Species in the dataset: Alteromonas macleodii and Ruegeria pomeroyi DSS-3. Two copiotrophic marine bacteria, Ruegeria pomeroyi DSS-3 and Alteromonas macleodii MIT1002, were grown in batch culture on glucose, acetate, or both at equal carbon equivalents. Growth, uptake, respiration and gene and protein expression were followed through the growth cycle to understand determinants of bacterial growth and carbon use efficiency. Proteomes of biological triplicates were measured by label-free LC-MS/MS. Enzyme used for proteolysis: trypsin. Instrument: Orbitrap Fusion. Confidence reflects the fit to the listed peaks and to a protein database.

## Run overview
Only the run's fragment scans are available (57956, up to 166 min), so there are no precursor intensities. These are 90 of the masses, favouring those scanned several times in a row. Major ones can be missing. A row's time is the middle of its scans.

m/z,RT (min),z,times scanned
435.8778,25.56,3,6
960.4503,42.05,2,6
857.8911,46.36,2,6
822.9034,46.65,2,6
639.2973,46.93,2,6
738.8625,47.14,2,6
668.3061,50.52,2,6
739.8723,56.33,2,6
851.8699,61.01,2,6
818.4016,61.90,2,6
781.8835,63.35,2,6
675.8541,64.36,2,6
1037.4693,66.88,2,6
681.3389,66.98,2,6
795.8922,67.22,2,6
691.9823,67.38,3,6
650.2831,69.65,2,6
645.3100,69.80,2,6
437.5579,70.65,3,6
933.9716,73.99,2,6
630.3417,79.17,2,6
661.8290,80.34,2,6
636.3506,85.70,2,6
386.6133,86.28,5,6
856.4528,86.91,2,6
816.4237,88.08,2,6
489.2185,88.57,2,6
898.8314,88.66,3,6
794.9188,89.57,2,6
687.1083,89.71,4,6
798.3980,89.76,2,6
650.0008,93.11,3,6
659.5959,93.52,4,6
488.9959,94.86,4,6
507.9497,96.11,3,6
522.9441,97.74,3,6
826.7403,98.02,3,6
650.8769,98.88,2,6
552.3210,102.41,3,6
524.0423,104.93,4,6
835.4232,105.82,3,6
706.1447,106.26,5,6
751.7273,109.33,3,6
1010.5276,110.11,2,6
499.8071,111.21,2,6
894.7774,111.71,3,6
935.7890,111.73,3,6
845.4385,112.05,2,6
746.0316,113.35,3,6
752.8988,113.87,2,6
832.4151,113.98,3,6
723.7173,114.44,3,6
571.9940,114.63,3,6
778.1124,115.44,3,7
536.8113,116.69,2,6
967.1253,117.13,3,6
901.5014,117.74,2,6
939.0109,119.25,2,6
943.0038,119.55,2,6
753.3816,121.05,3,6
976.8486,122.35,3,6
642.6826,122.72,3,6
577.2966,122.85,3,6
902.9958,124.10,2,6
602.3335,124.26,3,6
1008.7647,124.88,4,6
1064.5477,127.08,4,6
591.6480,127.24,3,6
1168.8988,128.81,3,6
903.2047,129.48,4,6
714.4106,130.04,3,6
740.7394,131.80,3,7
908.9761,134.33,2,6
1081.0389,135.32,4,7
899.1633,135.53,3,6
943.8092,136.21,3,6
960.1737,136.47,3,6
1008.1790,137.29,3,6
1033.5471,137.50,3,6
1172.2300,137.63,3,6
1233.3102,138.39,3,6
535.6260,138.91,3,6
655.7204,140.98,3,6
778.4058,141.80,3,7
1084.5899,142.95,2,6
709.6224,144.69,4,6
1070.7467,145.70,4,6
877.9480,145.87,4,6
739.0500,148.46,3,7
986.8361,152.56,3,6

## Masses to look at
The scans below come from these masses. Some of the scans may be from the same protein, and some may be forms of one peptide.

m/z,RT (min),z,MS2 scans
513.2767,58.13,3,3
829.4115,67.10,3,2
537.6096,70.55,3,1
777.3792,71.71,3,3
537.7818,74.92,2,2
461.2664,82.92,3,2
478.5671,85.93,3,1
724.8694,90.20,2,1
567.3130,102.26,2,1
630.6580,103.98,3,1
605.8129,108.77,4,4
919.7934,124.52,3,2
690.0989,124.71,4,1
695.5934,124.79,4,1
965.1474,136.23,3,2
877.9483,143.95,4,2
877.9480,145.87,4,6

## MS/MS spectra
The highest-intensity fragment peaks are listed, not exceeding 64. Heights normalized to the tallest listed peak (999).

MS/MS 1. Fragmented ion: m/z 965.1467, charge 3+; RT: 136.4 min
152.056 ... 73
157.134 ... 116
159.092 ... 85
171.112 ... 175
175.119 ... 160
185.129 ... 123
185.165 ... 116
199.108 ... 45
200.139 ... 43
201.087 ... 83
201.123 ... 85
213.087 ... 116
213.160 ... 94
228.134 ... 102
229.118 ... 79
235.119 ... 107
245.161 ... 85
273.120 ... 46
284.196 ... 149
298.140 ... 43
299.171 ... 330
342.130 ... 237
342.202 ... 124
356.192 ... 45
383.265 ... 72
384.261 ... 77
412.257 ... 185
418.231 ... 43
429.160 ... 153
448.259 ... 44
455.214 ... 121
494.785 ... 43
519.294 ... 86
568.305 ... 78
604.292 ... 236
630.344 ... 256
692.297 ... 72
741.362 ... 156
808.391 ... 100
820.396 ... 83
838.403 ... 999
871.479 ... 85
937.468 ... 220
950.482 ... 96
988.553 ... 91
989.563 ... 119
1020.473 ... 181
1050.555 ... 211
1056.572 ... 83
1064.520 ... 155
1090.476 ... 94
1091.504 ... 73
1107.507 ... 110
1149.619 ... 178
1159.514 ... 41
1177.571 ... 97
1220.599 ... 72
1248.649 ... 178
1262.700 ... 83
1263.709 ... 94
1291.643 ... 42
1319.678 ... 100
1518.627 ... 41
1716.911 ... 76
Match: VAGQSGLC(+57.02)WMSPDELLVLVPHGEVGDK (confidence 0.99)
From: Sarcosine oxidase, gamma subunit family (SPO2344, Q5LQY8)
Annotation: 418.231 -> y4; 604.292 -> y6; 838.403 -> y8; 937.468 -> y9; 1050.555 -> y10; 1149.619 -> y11; 1262.700 -> y12; 1716.911 -> y16; 171.112 -> b2; 228.134 -> b3; 356.192 -> b4; 1090.476 -> b10; 1518.627 -> b14; 820.396 -> y8-H2O; 200.139 -> a3; 273.120 -> int(GQS); 342.130 -> int(PDE); 429.160 -> int(SPDE); 455.214 -> int(PDEL); 159.092 -> W immonium; 1263.709 -> y12+i

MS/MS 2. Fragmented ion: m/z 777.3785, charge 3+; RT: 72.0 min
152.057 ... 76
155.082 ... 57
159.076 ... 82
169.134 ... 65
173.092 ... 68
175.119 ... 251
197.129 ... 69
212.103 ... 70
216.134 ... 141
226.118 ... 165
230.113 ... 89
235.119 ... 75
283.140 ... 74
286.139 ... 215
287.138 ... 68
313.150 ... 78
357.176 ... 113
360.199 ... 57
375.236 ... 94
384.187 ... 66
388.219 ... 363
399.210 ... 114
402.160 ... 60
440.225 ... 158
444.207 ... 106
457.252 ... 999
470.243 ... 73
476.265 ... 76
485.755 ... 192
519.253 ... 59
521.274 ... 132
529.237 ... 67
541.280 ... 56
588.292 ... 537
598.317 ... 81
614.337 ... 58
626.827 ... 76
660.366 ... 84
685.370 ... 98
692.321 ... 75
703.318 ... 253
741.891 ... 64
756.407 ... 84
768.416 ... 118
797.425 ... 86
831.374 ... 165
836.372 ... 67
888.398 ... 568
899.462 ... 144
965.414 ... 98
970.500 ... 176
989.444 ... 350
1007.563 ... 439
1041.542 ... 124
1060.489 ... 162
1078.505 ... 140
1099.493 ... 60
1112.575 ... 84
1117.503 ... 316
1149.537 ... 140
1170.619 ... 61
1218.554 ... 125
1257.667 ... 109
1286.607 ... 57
Match: GDLASKPVMAAATGATGQDMPGQR (confidence 0.99)
From: Sarcosine oxidase, gamma subunit family (SPO2344, Q5LQY8)
Annotation: 175.119 -> y1; 360.199 -> y3; 457.252 -> y4; 588.292 -> y5; 703.318 -> y6; 831.374 -> y7; 888.398 -> y8; 989.444 -> y9; 1060.489 -> y10; 1117.503 -> y11; 1218.554 -> y12; 286.139 -> b3; 357.176 -> b4; 444.207 -> b5; 768.416 -> b8; 899.462 -> b9; 970.500 -> b10; 485.755 -> b10(2+); 1041.542 -> b11; 521.274 -> b11(2+); 1112.575 -> b12; 1078.505 -> b23(2+); 440.225 -> y4-NH3; 1099.493 -> y11-H2O; 626.827 -> b14-H2O(2+); 155.082 -> int(PG); 159.076 -> int(AS); 169.134 -> int(PV-CO); 173.092 -> int(AT); 197.129 -> int(PV); 212.103 -> int(ATG-H2O); 216.134 -> int(SK); 230.113 -> int(ATG); 283.140 -> int(PGQ); 402.160 -> int(TGQD); 470.243 -> int(PVMAA); 541.280 -> int(PVMAAA)
Likely co-fragmented peptide: APQSYPIHGIDISR, charge 2, m/z 777.40; its peaks: 375.236 -> y3; 384.187 -> b4; 660.366 -> y6; 797.425 -> y7; 1007.563 -> y9; 1170.619 -> y10

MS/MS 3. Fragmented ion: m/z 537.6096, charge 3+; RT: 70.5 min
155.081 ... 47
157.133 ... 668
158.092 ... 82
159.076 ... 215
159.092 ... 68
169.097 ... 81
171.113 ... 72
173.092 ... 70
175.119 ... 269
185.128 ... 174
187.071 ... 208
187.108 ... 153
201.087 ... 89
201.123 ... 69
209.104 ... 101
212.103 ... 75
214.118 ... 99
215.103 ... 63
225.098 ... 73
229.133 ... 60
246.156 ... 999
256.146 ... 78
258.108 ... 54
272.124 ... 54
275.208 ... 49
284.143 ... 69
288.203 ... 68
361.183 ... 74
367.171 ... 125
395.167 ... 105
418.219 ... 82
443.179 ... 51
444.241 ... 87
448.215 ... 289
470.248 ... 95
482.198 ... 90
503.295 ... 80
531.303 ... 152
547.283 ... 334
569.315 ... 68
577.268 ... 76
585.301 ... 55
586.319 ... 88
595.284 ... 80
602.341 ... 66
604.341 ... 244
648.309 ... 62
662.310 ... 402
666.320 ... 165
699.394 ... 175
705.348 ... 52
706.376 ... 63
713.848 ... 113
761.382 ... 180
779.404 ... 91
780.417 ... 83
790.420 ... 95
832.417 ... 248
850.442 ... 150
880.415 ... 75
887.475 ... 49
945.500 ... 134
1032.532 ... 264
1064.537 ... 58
Match: ALGEAHSLAVDVSDAR (confidence 0.99)
From: Sarcosine oxidase, gamma subunit family (SPO2344, Q5LQY8)
Annotation: 175.119 -> y1; 246.156 -> y2; 361.183 -> y3; 448.215 -> y4; 547.283 -> y5; 662.310 -> y6; 761.382 -> y7; 832.417 -> y8; 945.500 -> y9; 1032.532 -> y10; 585.301 -> y11(2+); 713.848 -> y14(2+); 185.128 -> b2; 666.320 -> b7; 779.404 -> b8; 850.442 -> b9; 1064.537 -> b11; 158.092 -> y1-NH3; 648.309 -> b7-H2O; 157.133 -> a2; 159.076 -> int(GE-CO); 169.097 -> int(VS-H2O); 171.113 -> int(LG); 173.092 -> int(EA-CO); 187.071 -> int(GE); 187.108 -> int(VS); 201.087 -> int(EA); 201.123 -> int(SL); 209.104 -> int(AH); 215.103 -> int(VD); 225.098 -> int(HS); 258.108 -> int(GEA); 395.167 -> int(GEAH)

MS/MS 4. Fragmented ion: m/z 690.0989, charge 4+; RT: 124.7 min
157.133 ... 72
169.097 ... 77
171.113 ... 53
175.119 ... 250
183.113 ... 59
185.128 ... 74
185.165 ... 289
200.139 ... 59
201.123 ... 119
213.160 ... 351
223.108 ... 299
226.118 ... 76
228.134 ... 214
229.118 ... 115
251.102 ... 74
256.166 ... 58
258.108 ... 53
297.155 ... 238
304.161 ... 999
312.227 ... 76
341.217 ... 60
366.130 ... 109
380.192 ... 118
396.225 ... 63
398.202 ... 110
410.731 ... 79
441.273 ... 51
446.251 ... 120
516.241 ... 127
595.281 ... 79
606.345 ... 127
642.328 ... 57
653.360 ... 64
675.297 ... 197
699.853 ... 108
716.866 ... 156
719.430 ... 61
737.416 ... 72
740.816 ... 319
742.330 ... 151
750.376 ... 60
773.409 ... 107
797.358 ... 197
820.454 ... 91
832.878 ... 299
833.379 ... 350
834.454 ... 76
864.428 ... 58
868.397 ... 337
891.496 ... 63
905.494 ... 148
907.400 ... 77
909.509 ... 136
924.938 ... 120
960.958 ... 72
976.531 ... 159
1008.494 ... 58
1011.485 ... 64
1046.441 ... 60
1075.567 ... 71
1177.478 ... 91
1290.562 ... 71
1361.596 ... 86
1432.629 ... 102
Match: VLVEPAGATALAALMC(+57.02)GAYRPEPDER (confidence 0.99)
From: Pyridoxal-phosphate dependent enzyme family protein (SPO3341, Q5LN71)
Annotation: 175.119 -> y1; 304.161 -> y2; 516.241 -> y4; 742.330 -> y6; 595.281 -> y10(2+); 675.297 -> y11(2+); 740.816 -> y12(2+); 797.358 -> y13(2+); 832.878 -> y14(2+); 868.397 -> y15(2+); 924.938 -> y16(2+); 213.160 -> b2; 312.227 -> b3; 441.273 -> b4; 737.416 -> b8; 909.509 -> b10; 820.454 -> b9-H2O; 891.496 -> b10-H2O; 185.165 -> a2; 157.133 -> int(AL-CO); 169.097 -> int(PA); 185.128 -> int(AL); 201.123 -> int(VE-CO); 226.118 -> int(PAG); 229.118 -> int(VE); 256.166 -> int(ALA); 297.155 -> int(PAGA); 398.202 -> int(PAGAT); 833.379 -> y14(2+)+i
Likely co-fragmented peptide: SYDAGVTPAQVAADISTSLAK, charge 3, m/z 689.02; its peaks: 251.102 -> b2; 366.130 -> b3; 606.345 -> y6; 719.430 -> y7; 834.454 -> y8; 905.494 -> y9; 976.531 -> y10

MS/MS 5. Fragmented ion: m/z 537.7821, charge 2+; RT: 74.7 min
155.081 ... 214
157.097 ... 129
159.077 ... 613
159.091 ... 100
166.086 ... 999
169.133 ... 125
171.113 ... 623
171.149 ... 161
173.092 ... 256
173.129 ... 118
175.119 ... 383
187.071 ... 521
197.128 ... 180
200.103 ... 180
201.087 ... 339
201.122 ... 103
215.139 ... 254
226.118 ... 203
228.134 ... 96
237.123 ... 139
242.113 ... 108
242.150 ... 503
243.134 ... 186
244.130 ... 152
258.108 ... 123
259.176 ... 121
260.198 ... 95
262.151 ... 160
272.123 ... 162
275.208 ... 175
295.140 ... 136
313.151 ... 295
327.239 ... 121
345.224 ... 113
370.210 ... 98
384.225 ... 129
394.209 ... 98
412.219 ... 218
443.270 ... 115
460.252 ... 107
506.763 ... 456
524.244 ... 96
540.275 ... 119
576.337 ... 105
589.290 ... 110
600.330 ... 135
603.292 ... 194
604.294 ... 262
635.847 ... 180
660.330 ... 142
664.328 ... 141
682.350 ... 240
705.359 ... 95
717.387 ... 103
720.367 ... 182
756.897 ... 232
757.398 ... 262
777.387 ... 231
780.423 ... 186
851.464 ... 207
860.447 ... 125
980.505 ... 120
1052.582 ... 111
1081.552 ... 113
Match: VAAQPGSAVGAF (confidence 0.99)
From: Sarcosine oxidase, gamma subunit family (SPO2344, Q5LQY8)
Annotation: 166.086 -> y1; 237.123 -> y2; 705.359 -> y8; 171.113 -> b2; 242.150 -> b3; 370.210 -> b4; 682.350 -> b8; 228.134 -> int(AVG); 242.113 -> int(PGS); 313.151 -> int(PGSA); 412.219 -> int(PGSAV)

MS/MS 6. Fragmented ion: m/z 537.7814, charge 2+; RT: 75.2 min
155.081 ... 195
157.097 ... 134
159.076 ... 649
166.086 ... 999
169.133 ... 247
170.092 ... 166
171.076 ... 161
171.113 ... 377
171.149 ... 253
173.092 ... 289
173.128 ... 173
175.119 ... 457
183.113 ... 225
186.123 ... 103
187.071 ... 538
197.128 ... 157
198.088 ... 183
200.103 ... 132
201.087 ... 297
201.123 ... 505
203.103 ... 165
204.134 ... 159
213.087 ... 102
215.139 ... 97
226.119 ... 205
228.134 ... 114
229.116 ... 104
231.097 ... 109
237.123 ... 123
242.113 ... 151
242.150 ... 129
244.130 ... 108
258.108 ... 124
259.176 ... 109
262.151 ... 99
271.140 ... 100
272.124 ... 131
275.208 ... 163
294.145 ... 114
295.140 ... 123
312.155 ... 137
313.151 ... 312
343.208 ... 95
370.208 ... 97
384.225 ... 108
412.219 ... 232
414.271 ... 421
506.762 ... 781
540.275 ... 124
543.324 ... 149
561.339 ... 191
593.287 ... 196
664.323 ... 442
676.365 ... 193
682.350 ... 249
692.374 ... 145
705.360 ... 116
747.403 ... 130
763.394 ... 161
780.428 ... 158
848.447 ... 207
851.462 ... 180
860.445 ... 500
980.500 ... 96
Same precursor as scan 5 and at about the same time. The peaks in common include that scan's b2, b3, b4, b8, y1, y2 and y8.
Match: VAAQPGSAVGAF (confidence 0.99)
From: Sarcosine oxidase, gamma subunit family (SPO2344, Q5LQY8)
Annotation: 166.086 -> y1; 237.123 -> y2; 294.145 -> y3; 705.360 -> y8; 171.113 -> b2; 242.150 -> b3; 370.208 -> b4; 682.350 -> b8

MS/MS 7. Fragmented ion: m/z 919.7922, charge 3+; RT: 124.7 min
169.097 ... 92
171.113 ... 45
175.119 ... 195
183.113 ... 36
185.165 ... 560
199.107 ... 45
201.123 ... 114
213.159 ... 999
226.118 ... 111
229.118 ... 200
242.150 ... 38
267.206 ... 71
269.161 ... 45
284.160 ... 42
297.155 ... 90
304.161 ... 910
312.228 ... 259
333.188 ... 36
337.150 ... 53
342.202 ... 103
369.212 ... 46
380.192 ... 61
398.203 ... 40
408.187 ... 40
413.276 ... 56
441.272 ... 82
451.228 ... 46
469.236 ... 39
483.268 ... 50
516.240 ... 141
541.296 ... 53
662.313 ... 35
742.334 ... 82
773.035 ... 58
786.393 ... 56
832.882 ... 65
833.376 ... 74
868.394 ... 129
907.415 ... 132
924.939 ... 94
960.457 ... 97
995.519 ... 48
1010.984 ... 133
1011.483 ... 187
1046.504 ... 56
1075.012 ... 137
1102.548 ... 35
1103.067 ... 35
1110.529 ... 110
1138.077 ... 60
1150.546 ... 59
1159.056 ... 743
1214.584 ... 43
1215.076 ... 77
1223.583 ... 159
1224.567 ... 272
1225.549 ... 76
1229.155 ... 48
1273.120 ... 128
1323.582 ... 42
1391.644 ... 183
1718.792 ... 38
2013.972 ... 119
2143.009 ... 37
The same neutral mass as scan 4, in a different charge state and at about the same time. The peaks in common include scan 4's b4, y1, y2, y4, y6, y14(2+), y15(2+) and y16(2+).
Match: VLVEPAGATALAALMC(+57.02)GAYRPEPDER (confidence 0.99)
From: Pyridoxal-phosphate dependent enzyme family protein (SPO3341, Q5LN71)
Annotation: 175.119 -> y1; 304.161 -> y2; 516.240 -> y4; 742.334 -> y6; 832.882 -> y14(2+); 868.394 -> y15(2+); 924.939 -> y16(2+); 960.457 -> y17(2+); 1010.984 -> y18(2+); 1046.504 -> y19(2+); 1075.012 -> y20(2+); 1110.529 -> y21(2+); 1159.056 -> y22(2+); 1223.583 -> y23(2+); 1273.120 -> y24(2+); 213.159 -> b2; 312.228 -> b3; 441.272 -> b4; 1150.546 -> y22-NH3(2+); 185.165 -> a2; 413.276 -> a4; 169.097 -> int(PA); 201.123 -> int(VE-CO); 226.118 -> int(PAG); 229.118 -> int(VE); 297.155 -> int(PAGA); 342.202 -> int(LVE); 398.203 -> int(PAGAT); 469.236 -> int(PAGATA); 833.376 -> y14(2+)+i; 1011.483 -> y18(2+)+i

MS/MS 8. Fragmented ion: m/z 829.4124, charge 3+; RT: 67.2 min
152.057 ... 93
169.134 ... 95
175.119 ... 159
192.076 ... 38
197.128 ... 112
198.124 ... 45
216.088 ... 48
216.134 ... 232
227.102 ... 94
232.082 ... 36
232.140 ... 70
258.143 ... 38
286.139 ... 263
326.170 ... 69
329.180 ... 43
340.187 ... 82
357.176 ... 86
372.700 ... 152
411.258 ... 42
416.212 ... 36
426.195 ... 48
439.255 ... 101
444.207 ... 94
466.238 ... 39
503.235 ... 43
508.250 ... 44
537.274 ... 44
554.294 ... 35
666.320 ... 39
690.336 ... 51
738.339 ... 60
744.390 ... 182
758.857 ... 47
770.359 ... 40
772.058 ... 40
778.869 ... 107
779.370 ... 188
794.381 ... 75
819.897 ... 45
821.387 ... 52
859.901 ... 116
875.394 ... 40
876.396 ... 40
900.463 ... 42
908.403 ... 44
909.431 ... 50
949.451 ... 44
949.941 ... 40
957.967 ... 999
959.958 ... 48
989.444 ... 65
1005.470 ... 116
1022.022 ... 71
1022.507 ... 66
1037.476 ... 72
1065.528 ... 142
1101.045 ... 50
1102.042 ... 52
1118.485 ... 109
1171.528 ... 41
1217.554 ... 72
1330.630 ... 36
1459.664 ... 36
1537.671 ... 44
Relative to scan 2, this peptide measures about 156.10 Da heavier. Recurring here: scan 2's b3, b4, b5 and y1. Moved by the same mass: that scan's y5 to 744.390 (y6 here).
Match: GDLASKPVMAAATGATGQDMPGQRR (confidence 0.90)
From: Sarcosine oxidase, gamma subunit family (SPO2344, Q5LQY8)
Annotation: 175.119 -> y1; 744.390 -> y6; 372.700 -> y6(2+); 758.857 -> y15(2+); 794.381 -> y16(2+); 859.901 -> y17(2+); 909.431 -> y18(2+); 957.967 -> y19(2+); 1022.022 -> y20(2+); 1065.528 -> y21(2+); 1101.045 -> y22(2+); 772.058 -> y23(3+); 286.139 -> b3; 357.176 -> b4; 444.207 -> b5; 949.451 -> y19-NH3(2+); 426.195 -> b5-H2O; 554.294 -> b6-H2O; 326.170 -> b7-H2O(2+); 1005.470 -> b22-H2O(2+); 258.143 -> a3; 329.180 -> a4; 416.212 -> a5; 169.134 -> int(PV-CO); 197.128 -> int(PV); 198.124 -> int(SK-H2O); 216.134 -> int(SK)

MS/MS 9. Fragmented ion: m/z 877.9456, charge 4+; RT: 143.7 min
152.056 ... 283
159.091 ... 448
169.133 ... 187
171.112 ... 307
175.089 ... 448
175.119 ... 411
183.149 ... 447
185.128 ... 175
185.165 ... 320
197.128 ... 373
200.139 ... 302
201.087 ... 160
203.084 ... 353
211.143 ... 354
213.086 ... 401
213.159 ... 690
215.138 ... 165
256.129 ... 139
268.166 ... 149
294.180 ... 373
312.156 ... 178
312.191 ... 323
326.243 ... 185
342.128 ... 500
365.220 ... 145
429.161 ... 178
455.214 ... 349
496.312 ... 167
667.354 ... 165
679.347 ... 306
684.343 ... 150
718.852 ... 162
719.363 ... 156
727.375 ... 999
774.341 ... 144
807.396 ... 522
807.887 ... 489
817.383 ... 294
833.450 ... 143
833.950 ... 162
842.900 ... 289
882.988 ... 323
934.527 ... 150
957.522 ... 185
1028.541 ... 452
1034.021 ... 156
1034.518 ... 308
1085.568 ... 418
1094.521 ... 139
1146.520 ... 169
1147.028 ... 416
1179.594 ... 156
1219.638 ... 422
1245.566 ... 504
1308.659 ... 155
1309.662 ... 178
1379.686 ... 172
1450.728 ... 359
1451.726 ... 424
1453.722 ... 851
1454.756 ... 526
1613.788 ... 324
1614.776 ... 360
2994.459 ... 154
Compared with scan 1, the neutral mass is about 615.34 Da heavier. The peaks in common include that scan's b2. Moved by the same mass: that scan's y6 to 1219.638 (y12 here), y8 to 1453.722 (y14 here).
Match: VAGQSGLC(+57.02)WMSPDELLVLVPHGEVGDKLAAMTK (confidence 0.60)
From: Sarcosine oxidase, gamma subunit family (SPO2344, Q5LQY8), if the peptide is right
Annotation: 1219.638 -> y12; 1453.722 -> y14; 727.375 -> y14(2+); 833.450 -> y16(2+); 882.988 -> y17(2+); 171.112 -> b2; 718.852 -> y14-NH3(2+); 200.139 -> a3; 159.091 -> W immonium; 833.950 -> y16(2+)+i

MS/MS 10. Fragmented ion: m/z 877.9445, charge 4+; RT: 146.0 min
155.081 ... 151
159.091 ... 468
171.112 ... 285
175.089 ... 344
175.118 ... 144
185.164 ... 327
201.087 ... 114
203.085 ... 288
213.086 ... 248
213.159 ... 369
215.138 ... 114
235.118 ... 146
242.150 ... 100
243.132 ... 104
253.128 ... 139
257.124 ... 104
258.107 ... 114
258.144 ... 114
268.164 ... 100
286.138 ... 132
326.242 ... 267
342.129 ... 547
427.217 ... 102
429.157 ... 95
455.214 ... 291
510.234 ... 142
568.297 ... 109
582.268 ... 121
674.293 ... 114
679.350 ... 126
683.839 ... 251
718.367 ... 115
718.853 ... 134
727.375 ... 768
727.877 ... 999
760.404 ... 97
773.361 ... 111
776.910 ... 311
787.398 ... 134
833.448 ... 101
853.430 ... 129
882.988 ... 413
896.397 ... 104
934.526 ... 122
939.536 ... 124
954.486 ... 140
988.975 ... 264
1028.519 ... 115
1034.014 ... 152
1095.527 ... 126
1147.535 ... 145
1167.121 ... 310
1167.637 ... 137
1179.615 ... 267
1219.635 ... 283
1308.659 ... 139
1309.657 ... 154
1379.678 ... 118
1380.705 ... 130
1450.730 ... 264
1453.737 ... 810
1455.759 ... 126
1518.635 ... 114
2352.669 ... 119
Relative to scan 1, this peptide measures about 615.33 Da heavier. Shared peaks include that scan's b2 and b14. Moved by the same mass: scan 1's y6 to 1219.635 (y12 here), y8 to 1453.737 (y14 here).
Match: VAGQSGLC(+57.02)WMSPDELLVLVPHGEVGDKLAAMTK (confidence 0.90)
From: Sarcosine oxidase, gamma subunit family (SPO2344, Q5LQY8)
Annotation: 1219.635 -> y12; 1453.737 -> y14; 727.375 -> y14(2+); 776.910 -> y15(2+); 833.448 -> y16(2+); 882.988 -> y17(2+); 939.536 -> y18(2+); 171.112 -> b2; 773.361 -> b8; 1518.635 -> b14; 718.367 -> y14-H2O(2+); 257.124 -> int(AGQ); 258.144 -> int(SGL); 286.138 -> int(GEV); 326.242 -> int(LLV); 342.129 -> int(PDE); 455.214 -> int(PDEL); 568.297 -> int(PDELL); 159.091 -> W immonium; 727.877 -> y14(2+)+i

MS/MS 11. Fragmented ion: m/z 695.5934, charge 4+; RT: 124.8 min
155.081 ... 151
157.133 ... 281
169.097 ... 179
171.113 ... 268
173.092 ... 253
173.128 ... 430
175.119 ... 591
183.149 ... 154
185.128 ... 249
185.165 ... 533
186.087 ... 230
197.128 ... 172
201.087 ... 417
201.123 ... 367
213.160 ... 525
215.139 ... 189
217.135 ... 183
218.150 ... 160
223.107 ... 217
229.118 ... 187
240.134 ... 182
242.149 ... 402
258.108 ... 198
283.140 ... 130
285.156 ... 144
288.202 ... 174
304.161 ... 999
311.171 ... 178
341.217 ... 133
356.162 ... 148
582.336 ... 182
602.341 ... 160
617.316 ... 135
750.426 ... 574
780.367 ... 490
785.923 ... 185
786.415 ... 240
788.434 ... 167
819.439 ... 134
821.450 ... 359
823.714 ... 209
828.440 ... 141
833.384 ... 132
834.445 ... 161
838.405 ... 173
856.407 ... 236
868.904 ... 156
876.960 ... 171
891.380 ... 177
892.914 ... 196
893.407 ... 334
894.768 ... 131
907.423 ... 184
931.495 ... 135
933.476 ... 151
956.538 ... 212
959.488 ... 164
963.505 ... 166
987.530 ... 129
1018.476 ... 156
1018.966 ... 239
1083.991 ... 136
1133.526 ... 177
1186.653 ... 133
Match: not identified

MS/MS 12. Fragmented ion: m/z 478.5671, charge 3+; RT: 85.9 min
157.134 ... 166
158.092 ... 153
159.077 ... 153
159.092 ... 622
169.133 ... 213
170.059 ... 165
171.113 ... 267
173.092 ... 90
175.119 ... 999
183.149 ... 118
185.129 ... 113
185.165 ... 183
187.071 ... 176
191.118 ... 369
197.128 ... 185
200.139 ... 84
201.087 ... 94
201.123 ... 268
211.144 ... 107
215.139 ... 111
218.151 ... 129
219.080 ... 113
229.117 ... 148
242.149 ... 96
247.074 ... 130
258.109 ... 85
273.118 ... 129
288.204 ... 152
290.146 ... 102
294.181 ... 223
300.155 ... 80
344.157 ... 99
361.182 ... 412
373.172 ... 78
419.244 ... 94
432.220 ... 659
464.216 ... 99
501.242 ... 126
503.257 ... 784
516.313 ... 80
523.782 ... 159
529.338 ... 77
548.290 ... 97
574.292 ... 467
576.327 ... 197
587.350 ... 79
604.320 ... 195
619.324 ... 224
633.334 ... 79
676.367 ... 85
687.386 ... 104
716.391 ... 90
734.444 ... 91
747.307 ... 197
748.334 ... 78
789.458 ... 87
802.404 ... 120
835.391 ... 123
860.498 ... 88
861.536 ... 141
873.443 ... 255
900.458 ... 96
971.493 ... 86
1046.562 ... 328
Match: MDWKADIAAAADR (confidence 0.99)
From: Pyridoxal-phosphate dependent enzyme family protein (SPO3341, Q5LN71)
Annotation: 175.119 -> y1; 290.146 -> y2; 361.182 -> y3; 432.220 -> y4; 503.257 -> y5; 574.292 -> y6; 802.404 -> y8; 873.443 -> y9; 247.074 -> b2; 747.307 -> b6; 158.092 -> y1-NH3; 273.118 -> y2-NH3; 344.157 -> y3-NH3; 219.080 -> a2; 157.134 -> int(IA-CO); 159.077 -> int(AD-CO); 185.129 -> int(IA); 187.071 -> int(AD); 200.139 -> int(KA); 201.123 -> int(DI-CO); 229.117 -> int(DI); 258.109 -> int(AAD); 300.155 -> int(ADI); 501.242 -> int(DWKA); 159.092 -> W immonium

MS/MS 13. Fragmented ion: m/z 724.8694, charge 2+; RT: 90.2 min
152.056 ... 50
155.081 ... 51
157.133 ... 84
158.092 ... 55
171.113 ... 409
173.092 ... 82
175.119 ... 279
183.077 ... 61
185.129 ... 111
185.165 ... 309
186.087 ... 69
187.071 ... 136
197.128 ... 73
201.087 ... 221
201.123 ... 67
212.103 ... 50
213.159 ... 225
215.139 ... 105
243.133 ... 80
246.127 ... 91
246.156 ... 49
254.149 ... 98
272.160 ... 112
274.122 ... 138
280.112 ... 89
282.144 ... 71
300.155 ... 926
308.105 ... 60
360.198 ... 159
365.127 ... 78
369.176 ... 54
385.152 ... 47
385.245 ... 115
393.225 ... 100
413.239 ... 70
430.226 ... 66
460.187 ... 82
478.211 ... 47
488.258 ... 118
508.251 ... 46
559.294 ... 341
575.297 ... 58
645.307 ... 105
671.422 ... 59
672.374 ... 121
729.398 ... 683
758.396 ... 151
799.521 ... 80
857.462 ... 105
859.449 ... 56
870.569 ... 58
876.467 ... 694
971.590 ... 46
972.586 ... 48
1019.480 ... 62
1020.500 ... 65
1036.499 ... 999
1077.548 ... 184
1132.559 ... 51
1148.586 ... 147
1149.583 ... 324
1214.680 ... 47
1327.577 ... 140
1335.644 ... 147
Match: IGEIC(+57.02)FGLAQGGAR (confidence 0.99)
From: Pyridoxal-phosphate dependent enzyme family protein (SPO3341, Q5LN71)
Annotation: 175.119 -> y1; 246.156 -> y2; 360.198 -> y4; 488.258 -> y5; 559.294 -> y6; 672.374 -> y7; 729.398 -> y8; 876.467 -> y9; 1036.499 -> y10; 1149.583 -> y11; 575.297 -> y11(2+); 1335.644 -> y13; 171.113 -> b2; 300.155 -> b3; 413.239 -> b4; 158.092 -> y1-NH3; 859.449 -> y9-NH3; 430.226 -> y9-NH3(2+); 1019.480 -> y10-NH3; 1132.559 -> y11-NH3; 282.144 -> b3-H2O; 272.160 -> a3; 385.245 -> a4; 157.133 -> int(LA-CO); 185.129 -> int(LA); 186.087 -> int(QG); 187.071 -> int(GE); 215.139 -> int(EI-CO); 243.133 -> int(EI); 246.127 -> int(IC(+57.02)-CO); 274.122 -> int(IC(+57.02)); 280.112 -> int(C(+57.02)F-CO); 308.105 -> int(C(+57.02)F); 365.127 -> int(C(+57.02)FG); 460.187 -> int(GEIC(+57.02)); 478.211 -> int(IC(+57.02)FG)

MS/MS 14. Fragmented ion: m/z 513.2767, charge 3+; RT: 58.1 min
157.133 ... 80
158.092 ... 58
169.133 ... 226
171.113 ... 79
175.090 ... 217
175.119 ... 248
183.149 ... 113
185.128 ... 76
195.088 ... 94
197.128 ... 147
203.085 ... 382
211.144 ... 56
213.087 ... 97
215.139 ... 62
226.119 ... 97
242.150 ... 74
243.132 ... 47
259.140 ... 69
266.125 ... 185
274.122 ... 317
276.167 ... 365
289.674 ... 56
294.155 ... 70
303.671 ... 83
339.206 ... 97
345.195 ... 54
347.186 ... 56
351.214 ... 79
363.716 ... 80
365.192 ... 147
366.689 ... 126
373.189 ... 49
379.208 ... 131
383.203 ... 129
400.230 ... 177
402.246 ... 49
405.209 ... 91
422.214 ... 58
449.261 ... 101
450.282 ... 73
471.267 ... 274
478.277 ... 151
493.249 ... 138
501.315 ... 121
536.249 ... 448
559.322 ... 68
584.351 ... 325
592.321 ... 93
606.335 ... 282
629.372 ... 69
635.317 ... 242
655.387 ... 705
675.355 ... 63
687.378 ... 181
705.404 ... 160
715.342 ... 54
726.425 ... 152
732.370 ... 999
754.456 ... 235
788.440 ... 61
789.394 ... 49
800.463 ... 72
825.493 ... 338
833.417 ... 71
Match: IAGHVQVTPVMETR (confidence 0.99)
From: Pyridoxal-phosphate dependent enzyme family protein (SPO3341, Q5LN71)
Annotation: 175.119 -> y1; 276.167 -> y2; 405.209 -> y3; 536.249 -> y4; 635.317 -> y5; 732.370 -> y6; 366.689 -> y6(2+); 833.417 -> y7; 185.128 -> b2; 242.150 -> b3; 379.208 -> b4; 478.277 -> b5; 606.335 -> b6; 303.671 -> b6(2+); 705.404 -> b7; 158.092 -> y1-NH3; 259.140 -> y2-NH3; 715.342 -> y6-NH3; 788.440 -> b8-H2O; 157.133 -> a2; 351.214 -> a4; 450.282 -> a5; 266.125 -> int(AGH); 294.155 -> int(GHV); 365.192 -> int(HVQ); 422.214 -> int(GHVQ)
Likely co-fragmented peptide: LEEQTPDPQVQVR, charge 3, m/z 513.60; its peaks: 243.132 -> b2; 402.246 -> y3; 501.315 -> y4; 629.372 -> y5; 726.425 -> y6

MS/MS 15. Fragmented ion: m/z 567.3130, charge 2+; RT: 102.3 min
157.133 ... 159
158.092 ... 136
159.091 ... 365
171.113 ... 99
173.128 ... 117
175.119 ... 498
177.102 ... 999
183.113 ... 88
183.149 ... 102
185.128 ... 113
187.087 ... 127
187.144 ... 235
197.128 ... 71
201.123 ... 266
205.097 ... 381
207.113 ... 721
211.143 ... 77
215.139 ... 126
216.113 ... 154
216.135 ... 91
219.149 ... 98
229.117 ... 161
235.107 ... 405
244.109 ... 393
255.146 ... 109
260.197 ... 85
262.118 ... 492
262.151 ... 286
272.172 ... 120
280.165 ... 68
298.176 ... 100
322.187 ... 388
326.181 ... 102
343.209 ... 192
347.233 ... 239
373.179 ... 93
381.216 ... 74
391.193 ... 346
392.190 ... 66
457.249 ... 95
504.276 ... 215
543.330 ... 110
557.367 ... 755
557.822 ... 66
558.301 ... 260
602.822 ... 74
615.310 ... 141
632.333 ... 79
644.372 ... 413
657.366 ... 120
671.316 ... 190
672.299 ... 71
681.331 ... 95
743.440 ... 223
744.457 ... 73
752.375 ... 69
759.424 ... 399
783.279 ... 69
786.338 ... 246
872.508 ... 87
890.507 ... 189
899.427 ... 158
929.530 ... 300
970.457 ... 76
Match: GFGLSDPLSLK (confidence 0.99)
From: Pyridoxal-phosphate dependent enzyme family protein (SPO3341, Q5LN71)
Annotation: 260.197 -> y2; 347.233 -> y3; 557.367 -> y5; 759.424 -> y7; 872.508 -> y8; 929.530 -> y9; 205.097 -> b2; 262.118 -> b3; 187.087 -> b2-H2O; 244.109 -> b3-H2O; 177.102 -> a2; 280.165 -> int(PLS-H2O); 298.176 -> int(PLS)
Likely co-fragmented peptide: YAIDFSDFR, charge 2, m/z 567.27; its peaks: 175.119 -> y1; 235.107 -> b2; 322.187 -> y2; 671.316 -> y5; 786.338 -> y6; 899.427 -> y7; 970.457 -> y8

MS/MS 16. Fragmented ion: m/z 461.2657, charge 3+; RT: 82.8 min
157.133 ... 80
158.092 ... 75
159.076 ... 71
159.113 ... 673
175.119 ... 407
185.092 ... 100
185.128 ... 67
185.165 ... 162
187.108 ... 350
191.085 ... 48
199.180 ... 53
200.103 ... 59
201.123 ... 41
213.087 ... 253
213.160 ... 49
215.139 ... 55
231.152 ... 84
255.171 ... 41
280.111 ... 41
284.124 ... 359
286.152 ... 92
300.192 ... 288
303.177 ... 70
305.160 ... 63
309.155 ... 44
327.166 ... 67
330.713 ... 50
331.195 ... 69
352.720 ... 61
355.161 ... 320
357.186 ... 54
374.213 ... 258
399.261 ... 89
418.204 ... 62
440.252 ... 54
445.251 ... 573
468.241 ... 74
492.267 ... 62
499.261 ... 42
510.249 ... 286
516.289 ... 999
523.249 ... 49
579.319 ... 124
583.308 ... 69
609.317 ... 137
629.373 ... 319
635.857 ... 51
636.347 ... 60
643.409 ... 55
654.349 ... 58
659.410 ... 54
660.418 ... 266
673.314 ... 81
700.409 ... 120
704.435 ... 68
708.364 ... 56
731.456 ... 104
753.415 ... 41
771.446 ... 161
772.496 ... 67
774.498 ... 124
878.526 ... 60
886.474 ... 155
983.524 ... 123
Match: SVLVPDAAIAAAQR (confidence 0.99)
From: Pyridoxal-phosphate dependent enzyme family protein (SPO3341, Q5LN71)
Annotation: 175.119 -> y1; 303.177 -> y2; 374.213 -> y3; 445.251 -> y4; 516.289 -> y5; 629.373 -> y6; 700.409 -> y7; 771.446 -> y8; 886.474 -> y9; 983.524 -> y10; 492.267 -> y10(2+); 187.108 -> b2; 300.192 -> b3; 399.261 -> b4; 753.415 -> b8; 158.092 -> y1-NH3; 286.152 -> y2-NH3; 357.186 -> y3-NH3; 499.261 -> y5-NH3; 159.113 -> a2; 157.133 -> int(AI-CO); 185.092 -> int(PD-CO); 185.128 -> int(AI); 185.165 -> int(VL-CO); 200.103 -> int(AQ); 213.087 -> int(PD); 213.160 -> int(VL); 284.124 -> int(PDA); 355.161 -> int(PDAA)

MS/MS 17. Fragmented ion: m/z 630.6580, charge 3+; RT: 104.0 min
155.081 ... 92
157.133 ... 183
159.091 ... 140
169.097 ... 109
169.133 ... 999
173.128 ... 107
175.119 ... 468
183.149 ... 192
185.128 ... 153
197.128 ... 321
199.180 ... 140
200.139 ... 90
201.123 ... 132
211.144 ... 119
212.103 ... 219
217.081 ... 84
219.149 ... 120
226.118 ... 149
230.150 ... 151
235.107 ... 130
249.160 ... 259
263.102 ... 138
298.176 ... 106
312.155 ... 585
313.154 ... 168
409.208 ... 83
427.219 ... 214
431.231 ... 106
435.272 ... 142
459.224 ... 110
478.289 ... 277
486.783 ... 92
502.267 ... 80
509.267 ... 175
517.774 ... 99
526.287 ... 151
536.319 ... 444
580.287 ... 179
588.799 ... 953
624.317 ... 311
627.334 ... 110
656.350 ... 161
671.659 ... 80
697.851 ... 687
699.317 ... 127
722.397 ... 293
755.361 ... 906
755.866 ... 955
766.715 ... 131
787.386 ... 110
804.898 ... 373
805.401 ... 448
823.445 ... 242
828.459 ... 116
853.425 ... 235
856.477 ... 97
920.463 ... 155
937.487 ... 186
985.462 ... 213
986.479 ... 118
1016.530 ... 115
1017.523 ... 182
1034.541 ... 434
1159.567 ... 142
Match: LAPVDFAPGAFGPGDFRR (confidence 0.90)
From: Sarcosine oxidase, gamma subunit family (SPO2344, Q5LQY8)
Annotation: 175.119 -> y1; 478.289 -> y3; 588.799 -> y11(2+); 624.317 -> y12(2+); 697.851 -> y13(2+); 755.361 -> y14(2+); 804.898 -> y15(2+); 853.425 -> y16(2+); 185.128 -> b2; 787.386 -> y7-NH3; 1159.567 -> y11-NH3; 580.287 -> y11-NH3(2+); 157.133 -> a2; 212.103 -> int(GPG); 226.118 -> int(APG); 312.155 -> int(PVD); 459.224 -> int(PVDF); 755.866 -> y14(2+)+i; 805.401 -> y15(2+)+i
Likely co-fragmented peptide: TKPLSEVTPNTWTFLR, charge 3, m/z 630.68; its peaks: 230.150 -> b2; 435.272 -> y3; 536.319 -> y4; 722.397 -> y5; 823.445 -> y6; 856.477 -> b8; 937.487 -> y7; 1034.541 -> y8

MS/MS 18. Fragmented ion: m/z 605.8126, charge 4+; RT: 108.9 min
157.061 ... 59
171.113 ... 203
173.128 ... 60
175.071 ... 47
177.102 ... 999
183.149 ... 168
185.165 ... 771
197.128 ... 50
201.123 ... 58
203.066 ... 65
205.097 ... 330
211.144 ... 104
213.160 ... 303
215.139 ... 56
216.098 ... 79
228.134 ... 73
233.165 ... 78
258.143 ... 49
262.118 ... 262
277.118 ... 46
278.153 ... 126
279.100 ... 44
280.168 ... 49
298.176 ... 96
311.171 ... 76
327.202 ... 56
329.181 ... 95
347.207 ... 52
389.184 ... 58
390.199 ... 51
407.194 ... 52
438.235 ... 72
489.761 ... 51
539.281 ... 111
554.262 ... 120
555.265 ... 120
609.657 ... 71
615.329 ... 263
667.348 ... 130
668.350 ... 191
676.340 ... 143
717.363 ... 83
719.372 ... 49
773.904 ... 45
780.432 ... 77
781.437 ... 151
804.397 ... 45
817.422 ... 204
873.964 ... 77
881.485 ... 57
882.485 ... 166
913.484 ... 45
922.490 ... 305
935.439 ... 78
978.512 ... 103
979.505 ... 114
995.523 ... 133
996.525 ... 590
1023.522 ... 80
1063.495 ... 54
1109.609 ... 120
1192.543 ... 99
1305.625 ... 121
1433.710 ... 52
Match: GFGLSDPLSLKLEQMQHTGSFK (confidence 0.99)
From: Pyridoxal-phosphate dependent enzyme family protein (SPO3341, Q5LN71)
Annotation: 438.235 -> y4; 539.281 -> y5; 676.340 -> y6; 804.397 -> y7; 935.439 -> y8; 1063.495 -> y9; 1192.543 -> y10; 1305.625 -> y11; 1433.710 -> y12; 717.363 -> y12(2+); 773.904 -> y13(2+); 817.422 -> y14(2+); 873.964 -> y15(2+); 922.490 -> y16(2+); 615.329 -> y16(3+); 1023.522 -> y18(2+); 205.097 -> b2; 262.118 -> b3; 913.484 -> y16-H2O(2+); 177.102 -> a2; 258.143 -> int(GLS); 298.176 -> int(PLS)
Likely co-fragmented peptide: VLNTLLFEMK, charge 2, m/z 604.34; its peaks: 213.160 -> b2; 278.153 -> y2; 327.202 -> b3; 407.194 -> y3; 554.262 -> y4; 667.348 -> y5; 780.432 -> y6; 881.485 -> y7; 995.523 -> y8

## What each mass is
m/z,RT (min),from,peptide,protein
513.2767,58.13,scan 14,IAGHVQVTPVMETR,Pyridoxal-phosphate dependent enzyme family protein (Q5LN71)
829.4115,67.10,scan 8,GDLASKPVMAAATGATGQDMPGQRR,"Sarcosine oxidase, gamma subunit family (Q5LQY8)"
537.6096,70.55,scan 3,ALGEAHSLAVDVSDAR,"Sarcosine oxidase, gamma subunit family (Q5LQY8)"
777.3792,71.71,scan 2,GDLASKPVMAAATGATGQDMPGQR,"Sarcosine oxidase, gamma subunit family (Q5LQY8)"
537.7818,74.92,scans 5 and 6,VAAQPGSAVGAF,"Sarcosine oxidase, gamma subunit family (Q5LQY8)"
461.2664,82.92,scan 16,SVLVPDAAIAAAQR,Pyridoxal-phosphate dependent enzyme family protein (Q5LN71)
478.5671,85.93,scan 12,MDWKADIAAAADR,Pyridoxal-phosphate dependent enzyme family protein (Q5LN71)
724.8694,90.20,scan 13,IGEIC(+57.02)FGLAQGGAR,Pyridoxal-phosphate dependent enzyme family protein (Q5LN71)
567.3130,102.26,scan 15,GFGLSDPLSLK,Pyridoxal-phosphate dependent enzyme family protein (Q5LN71)
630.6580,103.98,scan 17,LAPVDFAPGAFGPGDFRR,"Sarcosine oxidase, gamma subunit family (Q5LQY8)"
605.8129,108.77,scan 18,GFGLSDPLSLKLEQMQHTGSFK,Pyridoxal-phosphate dependent enzyme family protein (Q5LN71)
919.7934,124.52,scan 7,VLVEPAGATALAALMC(+57.02)GAYRPEPDER,Pyridoxal-phosphate dependent enzyme family protein (Q5LN71)
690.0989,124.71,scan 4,VLVEPAGATALAALMC(+57.02)GAYRPEPDER,Pyridoxal-phosphate dependent enzyme family protein (Q5LN71)
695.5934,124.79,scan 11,unlabelled,-
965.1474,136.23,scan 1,VAGQSGLC(+57.02)WMSPDELLVLVPHGEVGDK,"Sarcosine oxidase, gamma subunit family (Q5LQY8)"
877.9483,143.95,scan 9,VAGQSGLC(+57.02)WMSPDELLVLVPHGEVGDKLAAMTK (uncertain),"Sarcosine oxidase, gamma subunit family (Q5LQY8), if the peptide is right"
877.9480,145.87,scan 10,VAGQSGLC(+57.02)WMSPDELLVLVPHGEVGDKLAAMTK,"Sarcosine oxidase, gamma subunit family (Q5LQY8)"

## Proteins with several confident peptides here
- Scans 1, 2, 3, 5, 6, 8, 10 and 17: 7 peptides of Sarcosine oxidase, gamma subunit family (SPO2344, Q5LQY8). These scans cover residues 32-56, 59-107, 124-141 and 177-188 of its 188 residues. Scan 9 may belong here too.
- Scans 4, 7, 12, 13, 14, 15, 16 and 18: 7 peptides of Pyridoxal-phosphate dependent enzyme family protein (SPO3341, Q5LN71). These scans cover residues 1-49, 229-256 and 264-289 of its 306 residues.